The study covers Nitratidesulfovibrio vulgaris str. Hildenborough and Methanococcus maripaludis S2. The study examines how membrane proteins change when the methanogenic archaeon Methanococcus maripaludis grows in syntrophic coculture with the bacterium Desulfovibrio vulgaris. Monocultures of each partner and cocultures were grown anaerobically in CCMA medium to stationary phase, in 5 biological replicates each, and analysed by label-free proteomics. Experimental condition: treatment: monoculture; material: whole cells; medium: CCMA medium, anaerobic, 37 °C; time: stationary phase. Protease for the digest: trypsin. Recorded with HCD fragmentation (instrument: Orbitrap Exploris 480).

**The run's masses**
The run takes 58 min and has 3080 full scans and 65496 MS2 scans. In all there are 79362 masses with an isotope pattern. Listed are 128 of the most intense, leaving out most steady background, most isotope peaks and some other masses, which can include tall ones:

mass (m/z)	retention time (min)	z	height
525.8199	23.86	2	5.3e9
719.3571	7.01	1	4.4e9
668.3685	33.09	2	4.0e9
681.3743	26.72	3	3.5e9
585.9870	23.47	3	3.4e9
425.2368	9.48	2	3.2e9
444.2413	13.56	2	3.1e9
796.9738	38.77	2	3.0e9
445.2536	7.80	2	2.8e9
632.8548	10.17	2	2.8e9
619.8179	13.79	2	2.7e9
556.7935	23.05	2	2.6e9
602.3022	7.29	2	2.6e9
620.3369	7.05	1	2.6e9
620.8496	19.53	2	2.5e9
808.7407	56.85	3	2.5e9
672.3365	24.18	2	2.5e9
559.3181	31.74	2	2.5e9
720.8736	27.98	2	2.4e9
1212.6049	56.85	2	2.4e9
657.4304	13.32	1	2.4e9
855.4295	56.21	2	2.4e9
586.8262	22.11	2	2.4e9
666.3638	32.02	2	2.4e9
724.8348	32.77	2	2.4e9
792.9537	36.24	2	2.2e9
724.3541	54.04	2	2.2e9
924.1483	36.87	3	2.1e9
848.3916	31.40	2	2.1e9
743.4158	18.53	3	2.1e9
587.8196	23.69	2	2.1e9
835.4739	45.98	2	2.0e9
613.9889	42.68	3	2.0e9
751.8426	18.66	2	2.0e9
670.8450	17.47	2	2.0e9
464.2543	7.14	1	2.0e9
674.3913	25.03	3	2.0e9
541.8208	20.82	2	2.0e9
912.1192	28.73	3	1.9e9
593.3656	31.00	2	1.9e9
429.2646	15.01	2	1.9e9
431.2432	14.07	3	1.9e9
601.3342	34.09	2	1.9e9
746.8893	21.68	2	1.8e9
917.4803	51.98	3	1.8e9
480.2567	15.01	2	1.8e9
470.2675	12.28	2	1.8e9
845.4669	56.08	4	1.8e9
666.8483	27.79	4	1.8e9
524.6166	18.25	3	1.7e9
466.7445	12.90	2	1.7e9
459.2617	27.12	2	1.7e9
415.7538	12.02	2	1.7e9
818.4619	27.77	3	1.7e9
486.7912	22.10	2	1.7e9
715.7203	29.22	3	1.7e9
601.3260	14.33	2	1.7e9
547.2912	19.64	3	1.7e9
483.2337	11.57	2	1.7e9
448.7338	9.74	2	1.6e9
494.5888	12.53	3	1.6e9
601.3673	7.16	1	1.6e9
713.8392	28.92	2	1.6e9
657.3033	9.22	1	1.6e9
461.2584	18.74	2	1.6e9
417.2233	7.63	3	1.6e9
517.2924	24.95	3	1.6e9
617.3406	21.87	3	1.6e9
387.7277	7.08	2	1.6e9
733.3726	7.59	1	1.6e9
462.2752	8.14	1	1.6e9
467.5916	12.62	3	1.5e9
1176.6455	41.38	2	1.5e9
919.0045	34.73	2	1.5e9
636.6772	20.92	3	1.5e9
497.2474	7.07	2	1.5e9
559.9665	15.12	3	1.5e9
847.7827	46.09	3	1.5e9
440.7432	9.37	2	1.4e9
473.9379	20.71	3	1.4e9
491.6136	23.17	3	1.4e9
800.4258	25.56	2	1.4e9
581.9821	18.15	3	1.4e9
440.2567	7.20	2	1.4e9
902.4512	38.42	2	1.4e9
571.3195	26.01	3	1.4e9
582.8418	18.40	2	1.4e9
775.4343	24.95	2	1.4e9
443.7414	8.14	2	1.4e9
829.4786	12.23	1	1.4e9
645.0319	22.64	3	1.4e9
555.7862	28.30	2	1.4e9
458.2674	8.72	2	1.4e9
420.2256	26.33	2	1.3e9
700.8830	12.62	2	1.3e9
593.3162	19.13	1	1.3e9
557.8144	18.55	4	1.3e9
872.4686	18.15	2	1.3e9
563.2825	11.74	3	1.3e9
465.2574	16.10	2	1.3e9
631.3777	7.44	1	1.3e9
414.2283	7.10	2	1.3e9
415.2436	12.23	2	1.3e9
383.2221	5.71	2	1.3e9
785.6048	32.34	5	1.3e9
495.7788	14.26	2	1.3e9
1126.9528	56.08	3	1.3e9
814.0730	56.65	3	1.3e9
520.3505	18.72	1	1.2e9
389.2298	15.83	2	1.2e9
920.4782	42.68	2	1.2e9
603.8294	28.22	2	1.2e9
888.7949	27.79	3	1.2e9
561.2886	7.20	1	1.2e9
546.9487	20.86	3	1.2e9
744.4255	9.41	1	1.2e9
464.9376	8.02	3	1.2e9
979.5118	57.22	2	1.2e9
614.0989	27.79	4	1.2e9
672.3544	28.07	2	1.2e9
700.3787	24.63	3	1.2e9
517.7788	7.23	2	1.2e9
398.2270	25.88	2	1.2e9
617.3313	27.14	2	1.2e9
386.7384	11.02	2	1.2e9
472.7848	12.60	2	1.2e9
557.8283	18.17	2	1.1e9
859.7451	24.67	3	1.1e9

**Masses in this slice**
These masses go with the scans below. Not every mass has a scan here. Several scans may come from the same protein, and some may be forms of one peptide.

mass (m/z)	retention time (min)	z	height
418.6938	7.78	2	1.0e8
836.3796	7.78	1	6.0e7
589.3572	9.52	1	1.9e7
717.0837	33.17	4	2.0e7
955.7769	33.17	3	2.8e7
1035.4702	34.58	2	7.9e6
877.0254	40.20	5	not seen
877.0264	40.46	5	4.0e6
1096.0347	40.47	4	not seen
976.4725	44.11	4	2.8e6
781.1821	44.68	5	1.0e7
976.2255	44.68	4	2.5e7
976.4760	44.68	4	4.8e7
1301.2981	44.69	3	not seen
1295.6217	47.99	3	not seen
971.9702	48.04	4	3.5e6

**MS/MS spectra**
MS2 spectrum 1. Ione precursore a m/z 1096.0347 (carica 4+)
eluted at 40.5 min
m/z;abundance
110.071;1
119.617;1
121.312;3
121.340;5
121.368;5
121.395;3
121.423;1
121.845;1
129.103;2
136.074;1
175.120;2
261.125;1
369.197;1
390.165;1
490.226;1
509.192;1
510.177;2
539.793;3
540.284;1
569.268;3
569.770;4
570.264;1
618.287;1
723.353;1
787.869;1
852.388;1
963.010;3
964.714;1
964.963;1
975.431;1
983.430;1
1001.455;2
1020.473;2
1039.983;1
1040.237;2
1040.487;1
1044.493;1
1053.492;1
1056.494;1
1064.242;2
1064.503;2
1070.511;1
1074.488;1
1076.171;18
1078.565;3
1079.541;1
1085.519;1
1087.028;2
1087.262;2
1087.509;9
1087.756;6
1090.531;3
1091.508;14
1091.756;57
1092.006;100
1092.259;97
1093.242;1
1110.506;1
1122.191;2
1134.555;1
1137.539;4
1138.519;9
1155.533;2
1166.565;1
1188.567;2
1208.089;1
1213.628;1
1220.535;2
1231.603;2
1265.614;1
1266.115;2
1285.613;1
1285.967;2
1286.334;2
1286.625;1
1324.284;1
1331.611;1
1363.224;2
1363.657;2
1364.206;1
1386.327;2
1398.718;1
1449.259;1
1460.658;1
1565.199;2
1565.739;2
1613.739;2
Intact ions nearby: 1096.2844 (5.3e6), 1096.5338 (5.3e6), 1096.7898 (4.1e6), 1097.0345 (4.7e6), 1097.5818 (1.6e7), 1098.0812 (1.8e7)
Interpretation: QPGEDYKTVHPPLEEMDFVEDYARDLVEPLNGAKEGHR
Certainty: strong
Source protein: Methyl-coenzyme M reductase subunit gamma (mcrG, Q6LWZ6)
Ion assignments:
1092.006  prec-NH3^4 iso1
1092.259  prec-NH3^4 iso2
1091.756  prec-NH3^4
1076.171  y28^3
1091.508  prec-H2O^4
1138.519  b10-NH3
1137.539  b10-H2O
569.770  b10-NH3^2
539.793  y10^2
1078.565  y10
569.268  b10-H2O^2
963.010  y17^2
1266.115  y22^2 iso1
175.120  y1
510.177  b5-NH3
1220.535  b21-NH3^2
1155.533  b10
1188.567  y31^3
1001.455  b9-NH3
1613.739  y28^2
1208.089  y21^2
618.287  b11-NH3^2
110.071  H immonium
369.197  y3
136.074  Y immonium
1265.614  y22^2
975.431  b17-NH3^2
1331.611  b12-H2O
723.353  b13-NH3^2
1285.613  y33^3
787.869  b14-NH3^2
1134.555  y20^2
852.388  b15-NH3^2
509.192  b5-H2O

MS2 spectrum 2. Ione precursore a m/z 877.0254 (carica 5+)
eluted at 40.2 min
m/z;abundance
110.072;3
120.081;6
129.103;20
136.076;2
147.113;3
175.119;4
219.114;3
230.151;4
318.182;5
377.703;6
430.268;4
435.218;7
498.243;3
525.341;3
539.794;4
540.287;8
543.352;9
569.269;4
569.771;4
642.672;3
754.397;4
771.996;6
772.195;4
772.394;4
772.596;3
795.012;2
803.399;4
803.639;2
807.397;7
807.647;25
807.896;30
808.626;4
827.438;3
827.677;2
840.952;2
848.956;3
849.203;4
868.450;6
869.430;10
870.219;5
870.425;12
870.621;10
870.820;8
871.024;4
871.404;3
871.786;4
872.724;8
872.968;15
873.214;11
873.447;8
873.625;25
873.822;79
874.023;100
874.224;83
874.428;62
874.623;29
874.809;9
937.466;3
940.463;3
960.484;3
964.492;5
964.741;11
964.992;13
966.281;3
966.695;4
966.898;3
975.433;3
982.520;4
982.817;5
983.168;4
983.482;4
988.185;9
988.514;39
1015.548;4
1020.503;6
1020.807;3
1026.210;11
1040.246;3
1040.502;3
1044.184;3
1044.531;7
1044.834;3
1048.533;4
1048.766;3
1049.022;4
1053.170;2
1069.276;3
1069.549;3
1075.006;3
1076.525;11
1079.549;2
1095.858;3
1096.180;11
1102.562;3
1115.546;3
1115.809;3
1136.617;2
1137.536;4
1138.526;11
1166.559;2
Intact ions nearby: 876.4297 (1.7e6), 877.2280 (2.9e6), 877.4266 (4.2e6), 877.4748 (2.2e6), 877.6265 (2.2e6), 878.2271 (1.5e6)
Interpretation: QPGEDYKTVHPPLEEMDFVEDYARDLVEPLNGAKEGHR
Certainty: weak
Source protein: Methyl-coenzyme M reductase subunit gamma (mcrG, Q6LWZ6), if the peptide is right
Ion assignments:
874.023  prec-NH3^5 iso2
874.224  prec-NH3^5 iso3
873.822  prec-NH3^5 iso1
873.625  prec-NH3^5
872.968  y16-NH3^2
1138.526  b10-NH3
1076.525  y19-NH3^2
377.703  y7^2
120.081  F immonium
868.450  y8
964.492  y9-NH3
1137.536  b10-H2O
539.794  y10^2
569.771  b10-NH3^2
754.397  y7
175.119  y1
569.269  b10-H2O^2
110.072  H immonium
498.243  y4
975.433  b17-NH3^2
136.076  Y immonium

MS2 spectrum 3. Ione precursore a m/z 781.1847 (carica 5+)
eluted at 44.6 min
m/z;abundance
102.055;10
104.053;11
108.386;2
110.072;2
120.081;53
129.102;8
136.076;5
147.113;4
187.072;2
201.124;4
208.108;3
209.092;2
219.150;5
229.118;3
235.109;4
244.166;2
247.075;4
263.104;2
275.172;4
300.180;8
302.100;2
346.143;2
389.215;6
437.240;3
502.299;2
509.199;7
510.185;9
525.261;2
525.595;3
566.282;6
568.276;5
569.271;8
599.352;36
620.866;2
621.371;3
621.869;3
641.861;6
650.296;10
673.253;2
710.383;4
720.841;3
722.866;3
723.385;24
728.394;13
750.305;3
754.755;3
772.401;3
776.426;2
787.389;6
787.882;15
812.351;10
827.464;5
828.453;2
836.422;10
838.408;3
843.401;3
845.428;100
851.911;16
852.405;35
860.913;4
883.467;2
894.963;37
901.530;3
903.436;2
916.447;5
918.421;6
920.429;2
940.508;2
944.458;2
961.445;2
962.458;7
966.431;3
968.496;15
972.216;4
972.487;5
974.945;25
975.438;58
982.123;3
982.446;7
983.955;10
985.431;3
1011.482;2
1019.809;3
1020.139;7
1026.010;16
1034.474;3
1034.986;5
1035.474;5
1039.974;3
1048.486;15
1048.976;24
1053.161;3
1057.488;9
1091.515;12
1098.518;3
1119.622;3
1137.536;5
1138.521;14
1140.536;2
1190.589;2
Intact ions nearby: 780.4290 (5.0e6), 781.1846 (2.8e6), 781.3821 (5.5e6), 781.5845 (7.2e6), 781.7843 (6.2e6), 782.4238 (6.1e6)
Compared with scan 1, this peptide measures about 479.22 Da lighter. Moved by the same mass, divided by the ion's charge: scan 1's y10 to 599.352 (y6 here), y10^2 to 300.180 (y6^2 here), y20^2 to 894.963 (y16^2 here), y21^2 to 968.496 (y17^2 here), y22^2 to 1026.010 (y18^2 here).
Interpretation: QPGEDYKTVHPPLEEMDFVEDYARDLVEPLNGAK
Certainty: strong
Source protein: Methyl-coenzyme M reductase subunit gamma (mcrG, Q6LWZ6)
Ion assignments:
845.428  y15^2
975.438  b17-NH3^2
120.081  F immonium
894.963  y16^2
599.352  y6
852.405  b15-NH3^2
974.945  b17-H2O^2
1048.976  b18-NH3^2
1026.010  y18^2
851.911  b15-H2O^2
1048.486  b18-H2O^2
968.496  y17^2
787.882  b14-NH3^2
1138.521  b10-NH3
728.394  y7
104.053  M immonium
836.422  y15-H2O^2
102.055  E immonium
983.955  b17^2
1057.488  b18^2
510.185  b5-NH3
129.102  y1-H2O
300.180  y6^2
569.271  b10-H2O^2
509.199  b5-H2O
389.215  y4
566.282  int(PPLEE)
787.389  b14-H2O^2
641.861  y12^2
827.464  y8
916.447  y24^3
1137.536  b10-H2O
136.076  Y immonium
275.172  y3
860.913  b15^2
147.113  y1
710.383  y7-H2O
247.075  int(MD)
201.124  y2-NH3
235.109  int(YA)
229.118  int(VE)
437.240  int(PPLE)
722.866  b13-H2O^2
208.108  b2-H2O
673.253  b6-NH3
209.092  b2-NH3
502.299  y5
302.100  int(GED)
187.072  int(GE)
263.104  int(DF)
110.072  H immonium

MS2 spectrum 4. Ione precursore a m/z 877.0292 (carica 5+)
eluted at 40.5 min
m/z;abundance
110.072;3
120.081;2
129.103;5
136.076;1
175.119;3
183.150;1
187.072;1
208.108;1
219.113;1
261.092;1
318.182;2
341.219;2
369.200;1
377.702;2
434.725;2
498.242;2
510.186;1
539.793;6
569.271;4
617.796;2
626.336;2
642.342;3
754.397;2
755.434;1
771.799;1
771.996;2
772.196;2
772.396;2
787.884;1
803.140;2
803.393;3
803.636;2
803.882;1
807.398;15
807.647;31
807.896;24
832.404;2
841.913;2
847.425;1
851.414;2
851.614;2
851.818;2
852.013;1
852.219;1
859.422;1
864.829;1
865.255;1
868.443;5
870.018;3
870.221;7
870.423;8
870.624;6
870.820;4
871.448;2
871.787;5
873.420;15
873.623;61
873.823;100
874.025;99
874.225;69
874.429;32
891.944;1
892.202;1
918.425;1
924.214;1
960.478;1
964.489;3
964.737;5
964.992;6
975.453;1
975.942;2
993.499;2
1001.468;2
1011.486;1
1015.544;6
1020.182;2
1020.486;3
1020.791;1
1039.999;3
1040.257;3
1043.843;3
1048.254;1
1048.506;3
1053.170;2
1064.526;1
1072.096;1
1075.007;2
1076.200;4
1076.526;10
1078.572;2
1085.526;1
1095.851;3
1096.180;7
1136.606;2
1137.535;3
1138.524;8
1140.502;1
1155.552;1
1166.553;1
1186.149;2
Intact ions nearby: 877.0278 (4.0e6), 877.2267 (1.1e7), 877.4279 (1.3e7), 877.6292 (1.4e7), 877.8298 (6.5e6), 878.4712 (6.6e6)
The same neutral mass as scan 1, at another charge and at about the same time. Recurring here: scan 1's b10, y1, y3, y10 and y10^2.
Interpretation: QPGEDYKTVHPPLEEMDFVEDYARDLVEPLNGAKEGHR
Certainty: strong
Source protein: Methyl-coenzyme M reductase subunit gamma (mcrG, Q6LWZ6)
Ion assignments:
873.823  prec-NH3^5 iso1
874.025  prec-NH3^5 iso2
874.225  prec-NH3^5 iso3
873.623  prec-NH3^5
873.420  prec-H2O^5
1076.526  y19-NH3^2
1138.524  b10-NH3
539.793  y10^2
868.443  y8
1076.200  y28^3
569.271  b10-H2O^2
964.489  y9-NH3
1137.535  b10-H2O
1043.843  y27^3
110.072  H immonium
175.119  y1
642.342  y17^3
754.397  y7
498.242  y4
626.336  y5
377.702  y7^2
120.081  F immonium
434.725  y8^2
617.796  b11-H2O^2
1001.468  b9-NH3
851.414  y8-NH3
1078.572  y10
510.186  b5-NH3
369.200  y3
208.108  b2-H2O
787.884  b14-NH3^2
136.076  Y immonium
1155.552  b10
1011.486  y26^3

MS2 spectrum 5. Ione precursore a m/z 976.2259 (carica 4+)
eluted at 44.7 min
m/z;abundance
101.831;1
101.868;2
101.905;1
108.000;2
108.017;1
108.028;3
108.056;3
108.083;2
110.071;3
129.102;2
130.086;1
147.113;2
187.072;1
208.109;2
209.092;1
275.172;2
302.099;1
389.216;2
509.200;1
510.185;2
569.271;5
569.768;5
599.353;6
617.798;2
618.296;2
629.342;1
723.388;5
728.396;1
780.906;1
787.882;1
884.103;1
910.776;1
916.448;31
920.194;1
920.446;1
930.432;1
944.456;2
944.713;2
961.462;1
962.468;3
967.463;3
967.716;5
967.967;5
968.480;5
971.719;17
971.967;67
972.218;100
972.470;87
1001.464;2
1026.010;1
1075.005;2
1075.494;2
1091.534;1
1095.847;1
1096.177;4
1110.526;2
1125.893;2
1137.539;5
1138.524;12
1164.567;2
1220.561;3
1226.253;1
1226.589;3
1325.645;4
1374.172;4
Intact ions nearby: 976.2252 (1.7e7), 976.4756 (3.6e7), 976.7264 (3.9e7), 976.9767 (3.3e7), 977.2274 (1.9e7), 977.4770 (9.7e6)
The same neutral mass as scan 3, at another charge and at about the same time. Shared peaks include scan 3's y1, y3, y4, y6, y7, y18^2 and y24^3.
Interpretation: QPGEDYKTVHPPLEEMDFVEDYARDLVEPLNGAK
Certainty: strong
Source protein: Methyl-coenzyme M reductase subunit gamma (mcrG, Q6LWZ6)
Ion assignments:
972.218  prec-NH3^4 iso1
972.470  prec-NH3^4 iso2
971.967  prec-NH3^4
916.448  y24^3
971.719  prec-H2O^4
1138.524  b10-NH3
599.353  y6
569.768  b10-NH3^2
569.271  b10-H2O^2
723.388  y13^2
1137.539  b10-H2O
1374.172  y24^2
1325.645  y23^2
1226.589  y32^3 iso1
110.071  H immonium
510.185  b5-NH3
147.113  y1
129.102  y1-H2O
275.172  y3
618.296  b11-NH3^2
617.798  b11-H2O^2
1001.464  b9-NH3
208.109  b2-H2O
389.216  y4
1125.893  y29^3
1091.534  y19^2
187.072  int(GE)
728.396  y7
302.099  int(GED)
209.092  b2-NH3
884.103  y23^3
509.200  b5-H2O
780.906  y14^2
1026.010  y18^2
130.086  y1-NH3
787.882  b14-NH3^2
1226.253  y32^3

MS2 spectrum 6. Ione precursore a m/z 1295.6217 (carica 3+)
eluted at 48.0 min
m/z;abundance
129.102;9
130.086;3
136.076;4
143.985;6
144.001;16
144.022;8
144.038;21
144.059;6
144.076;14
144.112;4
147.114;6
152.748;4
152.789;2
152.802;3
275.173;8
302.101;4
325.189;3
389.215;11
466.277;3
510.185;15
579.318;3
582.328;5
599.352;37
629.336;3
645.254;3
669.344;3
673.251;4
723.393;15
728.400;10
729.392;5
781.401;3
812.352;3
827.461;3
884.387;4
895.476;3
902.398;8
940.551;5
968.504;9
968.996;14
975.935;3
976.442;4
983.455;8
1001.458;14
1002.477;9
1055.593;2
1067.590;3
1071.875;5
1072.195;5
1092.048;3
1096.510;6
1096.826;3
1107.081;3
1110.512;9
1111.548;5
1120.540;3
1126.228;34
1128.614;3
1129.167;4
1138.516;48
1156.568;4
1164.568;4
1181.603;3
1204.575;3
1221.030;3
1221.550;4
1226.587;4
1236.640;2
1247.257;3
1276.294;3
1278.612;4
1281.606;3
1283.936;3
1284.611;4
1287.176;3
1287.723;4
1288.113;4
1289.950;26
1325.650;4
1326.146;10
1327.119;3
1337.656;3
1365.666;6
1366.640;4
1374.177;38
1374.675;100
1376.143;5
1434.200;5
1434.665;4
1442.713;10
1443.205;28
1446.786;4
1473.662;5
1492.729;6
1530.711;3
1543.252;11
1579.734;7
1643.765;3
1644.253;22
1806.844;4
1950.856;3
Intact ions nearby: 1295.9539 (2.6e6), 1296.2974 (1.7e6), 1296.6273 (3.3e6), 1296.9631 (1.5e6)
Relative to scan 5, the neutral mass is about 17.03 Da lighter. Shared peaks include that scan's y1, y3, y4, y6, y7, y13^2, y23^2 and y24^2.
Interpretation: [-17.0265]-QPGEDYKTVHPPLEEMDFVEDYARDLVEPLNGAK
Certainty: strong
Source protein: Methyl-coenzyme M reductase subunit gamma (mcrG, Q6LWZ6)
Ion assignments:
1374.675  y24^2 iso1
1138.516  b10
1374.177  y24^2
599.352  y6
1443.205  y25^2 iso1
1289.950  prec-NH3^3
723.393  y13^2
510.185  b5
1001.458  b9
389.215  y4
1442.713  y25^2
728.400  y7
1326.146  y23^2 iso1
129.102  y1-H2O
968.504  y17^2
902.398  b8
983.455  b9-H2O
275.173  y3
1365.666  y24-NH3^2
147.114  y1
940.551  y9
582.328  y6-NH3
1434.200  y25-NH3^2
673.251  b6
136.076  Y immonium
884.387  b8-H2O
1325.650  y23^2
302.101  int(GED)
1643.765  b28^2
827.461  y8
645.254  a6
325.189  int(PLN)
130.086  y1-NH3
466.277  int(KTVH)
1055.593  y10

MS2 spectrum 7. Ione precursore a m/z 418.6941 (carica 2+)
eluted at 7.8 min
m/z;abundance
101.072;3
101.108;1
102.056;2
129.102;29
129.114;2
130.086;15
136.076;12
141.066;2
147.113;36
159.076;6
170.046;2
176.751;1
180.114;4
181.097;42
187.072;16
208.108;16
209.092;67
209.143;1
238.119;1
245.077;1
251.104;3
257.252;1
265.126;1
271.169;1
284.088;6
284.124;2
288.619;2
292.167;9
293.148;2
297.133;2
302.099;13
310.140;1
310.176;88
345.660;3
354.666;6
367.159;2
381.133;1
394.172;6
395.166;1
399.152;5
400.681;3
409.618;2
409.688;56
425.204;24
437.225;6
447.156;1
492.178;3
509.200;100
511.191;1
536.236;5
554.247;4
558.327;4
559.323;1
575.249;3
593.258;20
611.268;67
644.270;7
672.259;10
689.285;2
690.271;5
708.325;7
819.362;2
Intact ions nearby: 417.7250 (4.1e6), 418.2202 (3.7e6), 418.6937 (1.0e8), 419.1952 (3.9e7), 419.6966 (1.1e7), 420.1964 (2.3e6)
Interpretation: QPGEDYK
Certainty: very strong
Source protein: Methyl-coenzyme M reductase subunit gamma (mcrG, Q6LWZ6)
Ion assignments:
509.200  b5-H2O
310.176  y2
611.268  y5
209.092  b2-NH3
409.688  prec-H2O^2
147.113  y1
129.102  y1-H2O
425.204  y3
593.258  y5-H2O
208.108  b2-H2O
187.072  int(GE)
130.086  y1-NH3
302.099  int(GED)
136.076  Y immonium
672.259  b6-H2O
292.167  y2-H2O
708.325  y6
354.666  y6^2
394.172  b4-H2O
159.076  int(GE-CO)
284.088  int(GED-H2O)
399.152  int(PGED)
536.236  y4-H2O
690.271  b6
554.247  y4
345.660  y6-H2O^2
101.072  a1
293.148  y2-NH3
284.124  int(PGE)
102.056  E immonium
297.133  y5-H2O^2
245.077  int(ED)
101.108  K immonium

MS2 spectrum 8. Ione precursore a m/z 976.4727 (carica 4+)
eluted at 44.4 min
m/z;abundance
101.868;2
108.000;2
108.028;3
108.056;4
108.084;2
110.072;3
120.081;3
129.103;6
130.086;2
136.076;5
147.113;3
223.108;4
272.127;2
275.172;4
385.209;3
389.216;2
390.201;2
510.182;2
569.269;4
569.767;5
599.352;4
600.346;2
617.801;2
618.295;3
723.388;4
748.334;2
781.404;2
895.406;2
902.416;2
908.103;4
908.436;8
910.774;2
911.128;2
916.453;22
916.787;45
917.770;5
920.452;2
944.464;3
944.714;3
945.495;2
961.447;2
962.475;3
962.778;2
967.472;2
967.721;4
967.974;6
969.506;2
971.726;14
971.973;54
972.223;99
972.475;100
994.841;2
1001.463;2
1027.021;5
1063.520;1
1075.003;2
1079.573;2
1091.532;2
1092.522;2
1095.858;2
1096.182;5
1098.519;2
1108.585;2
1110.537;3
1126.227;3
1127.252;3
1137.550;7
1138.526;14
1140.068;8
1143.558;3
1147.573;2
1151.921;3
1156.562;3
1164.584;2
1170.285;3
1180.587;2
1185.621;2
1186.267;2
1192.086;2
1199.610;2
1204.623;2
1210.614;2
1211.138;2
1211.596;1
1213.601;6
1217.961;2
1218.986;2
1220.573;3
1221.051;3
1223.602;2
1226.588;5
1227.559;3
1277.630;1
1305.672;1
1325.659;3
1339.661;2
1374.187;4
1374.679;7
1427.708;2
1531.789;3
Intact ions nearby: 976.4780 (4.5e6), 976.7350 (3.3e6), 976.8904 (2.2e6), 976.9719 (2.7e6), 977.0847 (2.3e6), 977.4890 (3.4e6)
Interpretation: QPGEDYKTVHPPLEEMDFVEDYARDLVEPLNGAK selected as M+1
Certainty: very weak
Source protein: Methyl-coenzyme M reductase subunit gamma (mcrG, Q6LWZ6), if the peptide is right
Ion assignments:
972.475  prec-NH3^4 iso2
972.223  prec-NH3^4 iso1
971.973  prec-NH3^4
916.787  y24^3 iso1
916.453  y24^3
971.726  prec-H2O^4
1138.526  b10-NH3
1374.679  y24^2 iso1
1137.550  b10-H2O
129.103  y1-H2O
136.076  Y immonium
569.767  b10-NH3^2
599.352  y6
569.269  b10-H2O^2
723.388  y13^2
275.172  y3
1374.187  y24^2
1325.659  y23^2
147.113  y1
110.072  H immonium
120.081  F immonium
1220.573  y21^2
618.295  b11-NH3^2
510.182  b5-NH3
1001.463  b9-NH3
617.801  b11-H2O^2
1091.532  y19^2
389.216  y4
130.086  y1-NH3
1098.519  b19-NH3^2

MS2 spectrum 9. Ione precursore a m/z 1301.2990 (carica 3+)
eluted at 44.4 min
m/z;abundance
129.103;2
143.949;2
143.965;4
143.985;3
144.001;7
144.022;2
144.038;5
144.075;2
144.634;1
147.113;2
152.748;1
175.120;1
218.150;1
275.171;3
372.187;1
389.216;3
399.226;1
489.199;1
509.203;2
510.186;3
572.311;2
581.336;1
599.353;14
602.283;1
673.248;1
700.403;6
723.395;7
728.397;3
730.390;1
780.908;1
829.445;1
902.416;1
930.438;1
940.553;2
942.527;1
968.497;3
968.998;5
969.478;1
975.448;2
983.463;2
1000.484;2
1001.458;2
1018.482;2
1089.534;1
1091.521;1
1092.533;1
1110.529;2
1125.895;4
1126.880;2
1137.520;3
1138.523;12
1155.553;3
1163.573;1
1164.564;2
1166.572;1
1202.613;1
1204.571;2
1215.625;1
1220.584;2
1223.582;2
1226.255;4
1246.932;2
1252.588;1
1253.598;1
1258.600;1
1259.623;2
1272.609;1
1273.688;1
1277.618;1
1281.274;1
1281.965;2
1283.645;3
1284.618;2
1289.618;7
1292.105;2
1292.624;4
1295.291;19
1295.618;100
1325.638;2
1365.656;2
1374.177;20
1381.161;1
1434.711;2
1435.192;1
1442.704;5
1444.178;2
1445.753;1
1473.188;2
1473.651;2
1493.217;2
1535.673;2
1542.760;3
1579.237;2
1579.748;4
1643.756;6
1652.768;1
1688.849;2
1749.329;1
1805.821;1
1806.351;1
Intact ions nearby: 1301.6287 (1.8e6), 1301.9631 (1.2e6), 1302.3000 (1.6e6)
The same neutral mass as scan 5, in a different charge state and at about the same time. Shared peaks include scan 5's y6, y7, y13^2, y14^2, y19^2, y23^2, y24^2 and y32^3.
Interpretation: QPGEDYKTVHPPLEEMDFVEDYARDLVEPLNGAK
Certainty: strong
Source protein: Methyl-coenzyme M reductase subunit gamma (mcrG, Q6LWZ6)
Ion assignments:
1295.618  prec-NH3^3
1374.177  y24^2
1295.291  prec-H2O^3
599.353  y6
1138.523  b10-NH3
723.395  y13^2
1643.756  b28-NH3^2
1442.704  y25^2
968.998  y17^2 iso1
1226.255  y32^3
1579.748  b27-NH3^2 iso1
275.171  y3
1155.553  b10
968.497  y17^2
1137.520  b10-H2O
1542.760  y27^2
728.397  y7
510.186  b5-NH3
389.216  y4
1001.458  b9-NH3
940.553  y9
509.203  b5-H2O
1325.638  y23^2
129.103  y1-H2O
1365.656  y24-NH3^2
975.448  b17-NH3^2
147.113  y1
1220.584  y21^2
1579.237  b27-NH3^2
1000.484  b9-H2O
1018.482  b9
1805.821  b31-NH3^2
780.908  y14^2
372.187  y4-NH3
218.150  y2
1091.521  y19^2
673.248  b6-NH3
1253.598  b11 iso1
1252.588  b11

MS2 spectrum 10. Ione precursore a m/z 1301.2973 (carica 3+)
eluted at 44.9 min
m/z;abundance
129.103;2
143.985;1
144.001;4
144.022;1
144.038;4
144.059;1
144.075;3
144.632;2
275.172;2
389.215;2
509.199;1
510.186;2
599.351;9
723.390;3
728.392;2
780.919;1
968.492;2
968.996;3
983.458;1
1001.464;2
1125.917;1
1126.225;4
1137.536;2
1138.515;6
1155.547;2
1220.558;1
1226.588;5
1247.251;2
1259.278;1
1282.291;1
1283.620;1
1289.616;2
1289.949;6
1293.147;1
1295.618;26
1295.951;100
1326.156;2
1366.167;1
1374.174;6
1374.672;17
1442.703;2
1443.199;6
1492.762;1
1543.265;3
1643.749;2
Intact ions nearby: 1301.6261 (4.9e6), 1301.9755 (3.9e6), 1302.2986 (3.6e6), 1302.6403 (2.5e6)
The same neutral mass as scan 5, in a different charge state and at about the same time. The peaks in common include that scan's y3, y4, y6, y7, y13^2, y14^2 and y24^2.
Interpretation: QPGEDYKTVHPPLEEMDFVEDYARDLVEPLNGAK
Certainty: strong
Source protein: Methyl-coenzyme M reductase subunit gamma (mcrG, Q6LWZ6)
Ion assignments:
1295.951  prec-NH3^3 iso1
1295.618  prec-NH3^3
1374.672  y24^2 iso1
599.351  y6
1138.515  b10-NH3
1374.174  y24^2
1443.199  y25^2 iso1
968.996  y17^2 iso1
723.390  y13^2
1155.547  b10
1643.749  b28-NH3^2
389.215  y4
275.172  y3
968.492  y17^2
1442.703  y25^2
728.392  y7
129.103  y1-H2O
510.186  b5-NH3
1137.536  b10-H2O
1001.464  b9-NH3
1220.558  y21^2
509.199  b5-H2O
780.919  y14^2

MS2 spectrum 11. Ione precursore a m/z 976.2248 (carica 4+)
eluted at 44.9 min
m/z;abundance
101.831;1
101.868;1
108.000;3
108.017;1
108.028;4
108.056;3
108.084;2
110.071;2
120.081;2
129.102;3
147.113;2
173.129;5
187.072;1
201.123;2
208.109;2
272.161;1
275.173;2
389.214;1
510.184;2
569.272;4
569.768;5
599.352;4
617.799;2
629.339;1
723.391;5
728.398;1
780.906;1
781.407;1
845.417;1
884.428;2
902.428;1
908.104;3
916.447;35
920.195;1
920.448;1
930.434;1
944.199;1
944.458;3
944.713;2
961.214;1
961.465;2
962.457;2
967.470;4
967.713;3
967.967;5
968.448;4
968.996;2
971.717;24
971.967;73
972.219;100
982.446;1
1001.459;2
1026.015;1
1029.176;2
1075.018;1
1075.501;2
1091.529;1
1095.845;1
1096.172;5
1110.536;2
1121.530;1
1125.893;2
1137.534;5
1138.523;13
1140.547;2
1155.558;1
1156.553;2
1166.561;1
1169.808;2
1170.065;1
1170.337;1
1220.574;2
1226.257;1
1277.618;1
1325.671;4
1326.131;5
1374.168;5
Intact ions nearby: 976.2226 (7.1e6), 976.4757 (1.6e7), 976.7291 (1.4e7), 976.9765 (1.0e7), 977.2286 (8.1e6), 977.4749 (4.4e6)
The same neutral mass as scan 10, at another charge and at about the same time. Shared peaks include that scan's y3, y4, y6, y7, y13^2, y14^2, y21^2 and y24^2.
Interpretation: QPGEDYKTVHPPLEEMDFVEDYARDLVEPLNGAK
Certainty: strong
Source protein: Methyl-coenzyme M reductase subunit gamma (mcrG, Q6LWZ6)
Ion assignments:
972.219  prec-NH3^4 iso1
971.967  prec-NH3^4
916.447  y24^3
971.717  prec-H2O^4
1138.523  b10-NH3
1137.534  b10-H2O
1374.168  y24^2
723.391  y13^2
569.768  b10-NH3^2
599.352  y6
569.272  b10-H2O^2
129.102  y1-H2O
1220.574  y21^2
617.799  b11-H2O^2
510.184  b5-NH3
110.071  H immonium
1125.893  y29^3
201.123  y2-NH3
147.113  y1
1001.459  b9-NH3
120.081  F immonium
275.173  y3
208.109  b2-H2O
1226.257  y32^3
1026.015  y18^2
781.407  y14^2 iso1
728.398  y7
1091.529  y19^2
187.072  int(GE)
780.906  y14^2
389.214  y4

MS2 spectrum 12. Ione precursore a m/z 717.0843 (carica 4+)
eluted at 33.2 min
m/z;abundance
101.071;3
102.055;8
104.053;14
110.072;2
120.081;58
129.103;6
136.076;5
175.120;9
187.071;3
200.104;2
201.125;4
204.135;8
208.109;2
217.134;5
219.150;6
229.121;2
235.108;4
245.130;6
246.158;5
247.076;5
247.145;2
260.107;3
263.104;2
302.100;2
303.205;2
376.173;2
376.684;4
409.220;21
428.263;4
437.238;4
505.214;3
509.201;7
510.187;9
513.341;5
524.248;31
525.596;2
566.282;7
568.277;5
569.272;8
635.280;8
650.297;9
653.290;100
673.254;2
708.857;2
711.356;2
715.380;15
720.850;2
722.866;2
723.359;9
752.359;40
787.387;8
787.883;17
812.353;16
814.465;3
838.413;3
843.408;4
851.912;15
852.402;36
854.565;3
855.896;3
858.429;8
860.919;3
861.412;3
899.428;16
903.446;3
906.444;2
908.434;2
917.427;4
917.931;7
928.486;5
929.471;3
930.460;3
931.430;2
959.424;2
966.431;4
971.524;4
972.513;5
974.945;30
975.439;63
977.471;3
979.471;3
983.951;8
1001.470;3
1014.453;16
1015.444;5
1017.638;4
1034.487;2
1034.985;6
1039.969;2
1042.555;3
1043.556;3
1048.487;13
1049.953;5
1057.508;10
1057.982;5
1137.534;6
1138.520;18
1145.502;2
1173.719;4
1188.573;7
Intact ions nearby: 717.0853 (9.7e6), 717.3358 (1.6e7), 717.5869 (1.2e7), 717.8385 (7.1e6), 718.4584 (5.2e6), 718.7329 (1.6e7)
Interpretation: QPGEDYKTVHPPLEEMDFVEDYAR
Certainty: strong
Source protein: Methyl-coenzyme M reductase subunit gamma (mcrG, Q6LWZ6)
Ion assignments:
653.290  y5
975.439  b17-NH3^2
120.081  F immonium
752.359  y6
852.402  b15-NH3^2
524.248  y4
974.945  b17-H2O^2
409.220  y3
1138.520  b10-NH3
787.883  b14-NH3^2
1014.453  y8
899.428  y7
851.912  b15-H2O^2
104.053  M immonium
1048.487  b18-H2O^2
723.359  b13-NH3^2
175.120  y1
510.187  b5-NH3
983.951  b17^2
569.272  b10-H2O^2
102.055  E immonium
787.387  b14-H2O^2
635.280  y5-H2O
566.282  int(PPLEE)
509.201  b5-H2O
917.931  b16-NH3^2
219.150  int(FV-CO)
1137.534  b10-H2O
136.076  Y immonium
246.158  y2
247.076  int(MD)
917.427  b16-H2O^2
235.108  int(YA)
201.125  int(TV)
376.684  y6^2
187.071  int(GE)
855.896  y14^2
1001.470  b9-NH3
101.071  a1
860.919  b15^2
110.072  H immonium
302.100  int(GED)
263.104  int(DF)
722.866  b13-H2O^2
208.109  b2-H2O
247.145  int(FV)
229.121  int(VE)
1145.502  y9
673.254  b6-NH3
Further peaks fit a co-eluting peptide: IANAHGFFIAQADM[+15.9949]MPLVGK (3+), giving y2 204.135, y3 303.205, y5 513.341, b7 711.356, b8 858.429, y8 906.444, b10 1042.555

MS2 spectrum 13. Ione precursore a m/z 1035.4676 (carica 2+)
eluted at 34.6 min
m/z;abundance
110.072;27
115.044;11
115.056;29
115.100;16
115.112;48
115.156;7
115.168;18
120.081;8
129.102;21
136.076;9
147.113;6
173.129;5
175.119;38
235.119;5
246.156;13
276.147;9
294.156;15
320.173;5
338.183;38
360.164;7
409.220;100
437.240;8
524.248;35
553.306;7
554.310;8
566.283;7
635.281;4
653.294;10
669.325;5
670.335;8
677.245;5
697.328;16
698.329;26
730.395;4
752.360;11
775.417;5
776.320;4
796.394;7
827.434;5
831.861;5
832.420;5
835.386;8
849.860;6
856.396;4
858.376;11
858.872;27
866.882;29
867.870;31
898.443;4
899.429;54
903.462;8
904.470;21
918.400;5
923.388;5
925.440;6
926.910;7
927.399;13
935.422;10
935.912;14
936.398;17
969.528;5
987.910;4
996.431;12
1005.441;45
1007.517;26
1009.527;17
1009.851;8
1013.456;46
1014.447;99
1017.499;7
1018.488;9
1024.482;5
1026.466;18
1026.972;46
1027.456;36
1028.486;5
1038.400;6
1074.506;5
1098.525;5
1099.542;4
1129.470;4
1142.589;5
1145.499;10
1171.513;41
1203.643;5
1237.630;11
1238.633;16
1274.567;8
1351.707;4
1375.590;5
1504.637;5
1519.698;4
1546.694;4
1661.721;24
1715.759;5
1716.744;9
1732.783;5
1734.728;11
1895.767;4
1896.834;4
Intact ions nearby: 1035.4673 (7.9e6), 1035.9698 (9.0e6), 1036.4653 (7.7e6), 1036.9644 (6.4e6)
Against scan 12, this peptide measures about 795.39 Da lighter. Shared peaks include scan 12's y2, y3, y4, y5, y6, y7, y8 and y9.
Interpretation: TVHPPLEEMDFVEDYAR + a sodium ion in place of a proton (+21.982 Da) (site open)
Certainty: strong
Source protein: Methyl-coenzyme M reductase subunit gamma (mcrG, Q6LWZ6)
Ion assignments:
409.220  y3
1014.447  y8
899.429  y7
1171.513  b10
338.183  b3
175.119  y1
524.248  y4
866.882  y14^2
110.072  H immonium
1661.721  b14
1026.466  prec-H2O^2
246.156  y2
858.376  y14-NH3^2
752.360  y6
653.294  y5
935.422  y15^2
1145.499  y9
136.076  Y immonium
120.081  F immonium
926.910  y15-NH3^2
796.394  b7
925.440  b8
320.173  b3-H2O
235.119  int(HP)
173.129  a2
1546.694  b13
635.281  y5-H2O

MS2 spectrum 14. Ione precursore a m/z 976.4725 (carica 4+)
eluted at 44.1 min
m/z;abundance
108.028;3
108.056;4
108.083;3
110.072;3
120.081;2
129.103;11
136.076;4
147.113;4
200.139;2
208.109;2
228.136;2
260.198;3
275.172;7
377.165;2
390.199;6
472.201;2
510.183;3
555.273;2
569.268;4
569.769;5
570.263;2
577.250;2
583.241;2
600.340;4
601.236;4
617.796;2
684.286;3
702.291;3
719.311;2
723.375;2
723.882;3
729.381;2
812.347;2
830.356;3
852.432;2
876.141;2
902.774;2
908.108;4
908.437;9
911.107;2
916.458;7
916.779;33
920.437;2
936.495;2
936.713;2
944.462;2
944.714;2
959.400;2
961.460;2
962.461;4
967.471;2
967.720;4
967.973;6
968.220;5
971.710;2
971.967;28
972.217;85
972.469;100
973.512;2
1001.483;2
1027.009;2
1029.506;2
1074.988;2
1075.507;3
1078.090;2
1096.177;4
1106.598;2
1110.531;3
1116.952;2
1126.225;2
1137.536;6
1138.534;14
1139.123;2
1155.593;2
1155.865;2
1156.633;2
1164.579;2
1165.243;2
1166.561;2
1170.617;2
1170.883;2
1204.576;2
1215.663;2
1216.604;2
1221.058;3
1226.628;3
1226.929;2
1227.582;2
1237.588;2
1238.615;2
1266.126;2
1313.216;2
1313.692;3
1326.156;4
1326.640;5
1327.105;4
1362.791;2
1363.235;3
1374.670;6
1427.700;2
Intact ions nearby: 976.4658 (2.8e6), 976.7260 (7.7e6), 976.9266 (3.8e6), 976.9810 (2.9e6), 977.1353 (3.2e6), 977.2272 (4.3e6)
Against scan 3, the neutral mass is about 0.97 Da heavier. Shared peaks include that scan's y1 and y3. Moved by the same mass, divided by the ion's charge: scan 3's y4 to 390.199, y6 to 600.340, y7 to 729.381, y24^3 to 916.779.
Interpretation: QPGEDYKTVHPPLEEMDFVEDYARDLVEPLN[+0.9840]GAK
Certainty: strong
Source protein: Methyl-coenzyme M reductase subunit gamma (mcrG, Q6LWZ6)
Ion assignments:
972.469  prec-NH3^4 iso1
972.217  prec-NH3^4
916.779  y24^3
971.967  prec-H2O^4
1138.534  b10-NH3
129.103  y1-H2O
275.172  y3
1374.670  y24^2
390.199  y4
1137.536  b10-H2O
569.769  b10-NH3^2
1326.156  y23^2
569.268  b10-H2O^2
600.340  y6
136.076  Y immonium
962.461  y25^3
147.113  y1
723.882  y13^2
110.072  H immonium
510.183  b5-NH3
1221.058  y21^2
617.796  b11-H2O^2
200.139  y2-H2O
1164.579  y30^3
120.081  F immonium
1126.225  y29^3
729.381  y7
208.109  b2-H2O

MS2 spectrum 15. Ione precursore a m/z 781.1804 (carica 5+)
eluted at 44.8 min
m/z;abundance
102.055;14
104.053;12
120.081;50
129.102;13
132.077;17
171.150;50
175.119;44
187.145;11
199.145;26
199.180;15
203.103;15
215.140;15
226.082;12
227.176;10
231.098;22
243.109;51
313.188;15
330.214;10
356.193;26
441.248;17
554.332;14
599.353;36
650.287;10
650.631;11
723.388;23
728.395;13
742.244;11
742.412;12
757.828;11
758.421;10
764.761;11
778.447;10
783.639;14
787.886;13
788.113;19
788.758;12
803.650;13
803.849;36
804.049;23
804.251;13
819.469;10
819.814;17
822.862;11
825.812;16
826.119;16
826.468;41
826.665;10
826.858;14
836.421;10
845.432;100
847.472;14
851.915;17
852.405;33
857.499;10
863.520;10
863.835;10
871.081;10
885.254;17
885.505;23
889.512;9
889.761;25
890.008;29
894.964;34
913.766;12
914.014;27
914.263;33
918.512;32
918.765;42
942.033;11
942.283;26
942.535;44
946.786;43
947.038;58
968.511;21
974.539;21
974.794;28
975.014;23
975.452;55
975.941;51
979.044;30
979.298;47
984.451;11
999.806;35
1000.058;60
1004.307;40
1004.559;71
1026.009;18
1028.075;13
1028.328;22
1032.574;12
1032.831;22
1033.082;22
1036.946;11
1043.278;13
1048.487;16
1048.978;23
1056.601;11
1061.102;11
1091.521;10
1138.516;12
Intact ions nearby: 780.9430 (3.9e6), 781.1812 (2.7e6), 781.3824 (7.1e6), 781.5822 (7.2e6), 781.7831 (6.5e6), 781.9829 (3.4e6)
Same neutral mass as scan 10, at another charge and at about the same time. Recurring here: that scan's y6, y7, y13^2 and y17^2.
Interpretation: QPGEDYKTVHPPLEEMDFVEDYARDLVEPLNGAK
Certainty: weak
Source protein: Methyl-coenzyme M reductase subunit gamma (mcrG, Q6LWZ6), if the peptide is right
Ion assignments:
845.432  y15^2
975.452  b17-NH3^2
243.109  int(NGA)
120.081  F immonium
599.353  y6
894.964  y16^2
852.405  b15-NH3^2
356.193  y7-NH3^2
1048.978  b18-NH3^2
723.388  y13^2
968.511  y17^2
1026.009  y18^2
851.915  b15-H2O^2
1048.487  b18-H2O^2
102.055  E immonium
728.395  y7
129.102  y1-H2O
787.886  b14-NH3^2
1138.516  b10-NH3
104.053  M immonium
836.421  y15-H2O^2
1091.521  y19^2

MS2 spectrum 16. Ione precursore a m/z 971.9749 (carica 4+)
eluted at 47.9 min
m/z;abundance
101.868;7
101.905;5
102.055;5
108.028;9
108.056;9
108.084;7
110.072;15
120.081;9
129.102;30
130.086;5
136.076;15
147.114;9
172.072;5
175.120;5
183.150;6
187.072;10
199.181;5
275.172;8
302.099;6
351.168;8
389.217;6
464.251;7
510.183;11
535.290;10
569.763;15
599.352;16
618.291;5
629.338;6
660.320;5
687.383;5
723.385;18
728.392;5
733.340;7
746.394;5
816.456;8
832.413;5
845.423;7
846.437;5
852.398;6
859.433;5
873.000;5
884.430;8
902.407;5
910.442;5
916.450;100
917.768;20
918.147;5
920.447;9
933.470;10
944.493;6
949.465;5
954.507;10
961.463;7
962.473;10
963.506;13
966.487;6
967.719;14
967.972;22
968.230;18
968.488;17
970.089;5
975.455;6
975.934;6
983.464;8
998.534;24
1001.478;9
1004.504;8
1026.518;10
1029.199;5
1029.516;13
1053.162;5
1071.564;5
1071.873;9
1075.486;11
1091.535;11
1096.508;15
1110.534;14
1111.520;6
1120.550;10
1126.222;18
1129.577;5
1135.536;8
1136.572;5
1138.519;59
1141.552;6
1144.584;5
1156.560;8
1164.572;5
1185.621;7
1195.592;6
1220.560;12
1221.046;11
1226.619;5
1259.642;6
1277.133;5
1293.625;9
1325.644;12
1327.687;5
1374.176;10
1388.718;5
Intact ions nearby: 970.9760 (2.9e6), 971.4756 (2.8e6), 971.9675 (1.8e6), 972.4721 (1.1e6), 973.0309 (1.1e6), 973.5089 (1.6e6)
Same neutral mass as scan 6, at another charge and at about the same time. The peaks in common include that scan's y3, y4, y6, y7, y13^2, y17^2, y23^2 and y24^2.
Interpretation: [-17.0265]-QPGEDYKTVHPPLEEMDFVEDYARDLVEPLNGAK
Certainty: strong
Source protein: Methyl-coenzyme M reductase subunit gamma (mcrG, Q6LWZ6)
Ion assignments:
916.450  y24^3
1138.519  b10
129.102  y1-H2O
967.972  prec-NH3^4 iso1
723.385  y13^2
968.230  prec-NH3^4 iso2
968.488  y17^2
599.352  y6
569.763  b10^2
136.076  Y immonium
110.072  H immonium
967.719  prec-NH3^4
1110.534  a10
1325.644  y23^2
1220.560  b21^2
510.183  b5
1091.535  y19^2
187.072  int(GE)
1374.176  y24^2
147.114  y1
120.081  F immonium
983.464  b9-H2O
275.172  y3
845.423  y15^2
389.217  y4
302.099  int(GED)
852.398  b15^2
130.086  y1-NH3
618.291  b11^2
902.407  b8
728.392  y7
1277.133  y22^2
172.072  int(NG)
102.055  E immonium
1053.162  b27^3

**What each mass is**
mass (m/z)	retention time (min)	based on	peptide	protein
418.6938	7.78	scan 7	QPGEDYK	mcrG
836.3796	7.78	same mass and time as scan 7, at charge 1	QPGEDYK	mcrG
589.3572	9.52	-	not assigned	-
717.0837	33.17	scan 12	QPGEDYKTVHPPLEEMDFVEDYAR	mcrG
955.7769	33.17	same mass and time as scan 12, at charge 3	QPGEDYKTVHPPLEEMDFVEDYAR	mcrG
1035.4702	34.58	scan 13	TVHPPLEEMDFVEDYAR, carrying a sodium ion in place of a proton (+21.982 Da) at an undetermined site	mcrG
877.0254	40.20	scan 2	QPGEDYKTVHPPLEEMDFVEDYARDLVEPLNGAKEGHR (uncertain)	mcrG, if the peptide is right
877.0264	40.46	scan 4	QPGEDYKTVHPPLEEMDFVEDYARDLVEPLNGAKEGHR	mcrG
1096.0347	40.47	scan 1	QPGEDYKTVHPPLEEMDFVEDYARDLVEPLNGAKEGHR	mcrG
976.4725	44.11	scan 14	QPGEDYKTVHPPLEEMDFVEDYARDLVEPLN[+0.9840]GAK	mcrG
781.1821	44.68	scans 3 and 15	QPGEDYKTVHPPLEEMDFVEDYARDLVEPLNGAK	mcrG
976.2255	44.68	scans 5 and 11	QPGEDYKTVHPPLEEMDFVEDYARDLVEPLNGAK	mcrG
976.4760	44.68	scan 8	QPGEDYKTVHPPLEEMDFVEDYARDLVEPLNGAK selected as M+1 (only a guess)	mcrG, if the peptide is right
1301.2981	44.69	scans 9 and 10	QPGEDYKTVHPPLEEMDFVEDYARDLVEPLNGAK	mcrG
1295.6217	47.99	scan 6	[-17.0265]-QPGEDYKTVHPPLEEMDFVEDYARDLVEPLNGAK	mcrG
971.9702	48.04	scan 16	[-17.0265]-QPGEDYKTVHPPLEEMDFVEDYARDLVEPLNGAK	mcrG

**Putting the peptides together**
- Scans 1, 3, 4, 5, 6, 7, 9, 10, 11, 12, 13, 14 and 16: 5 peptides of Methyl-coenzyme M reductase subunit gamma (mcrG, Q6LWZ6). These scans cover residues 47-84 of its 260 residues. Scans 2, 8 and 15 may belong here too.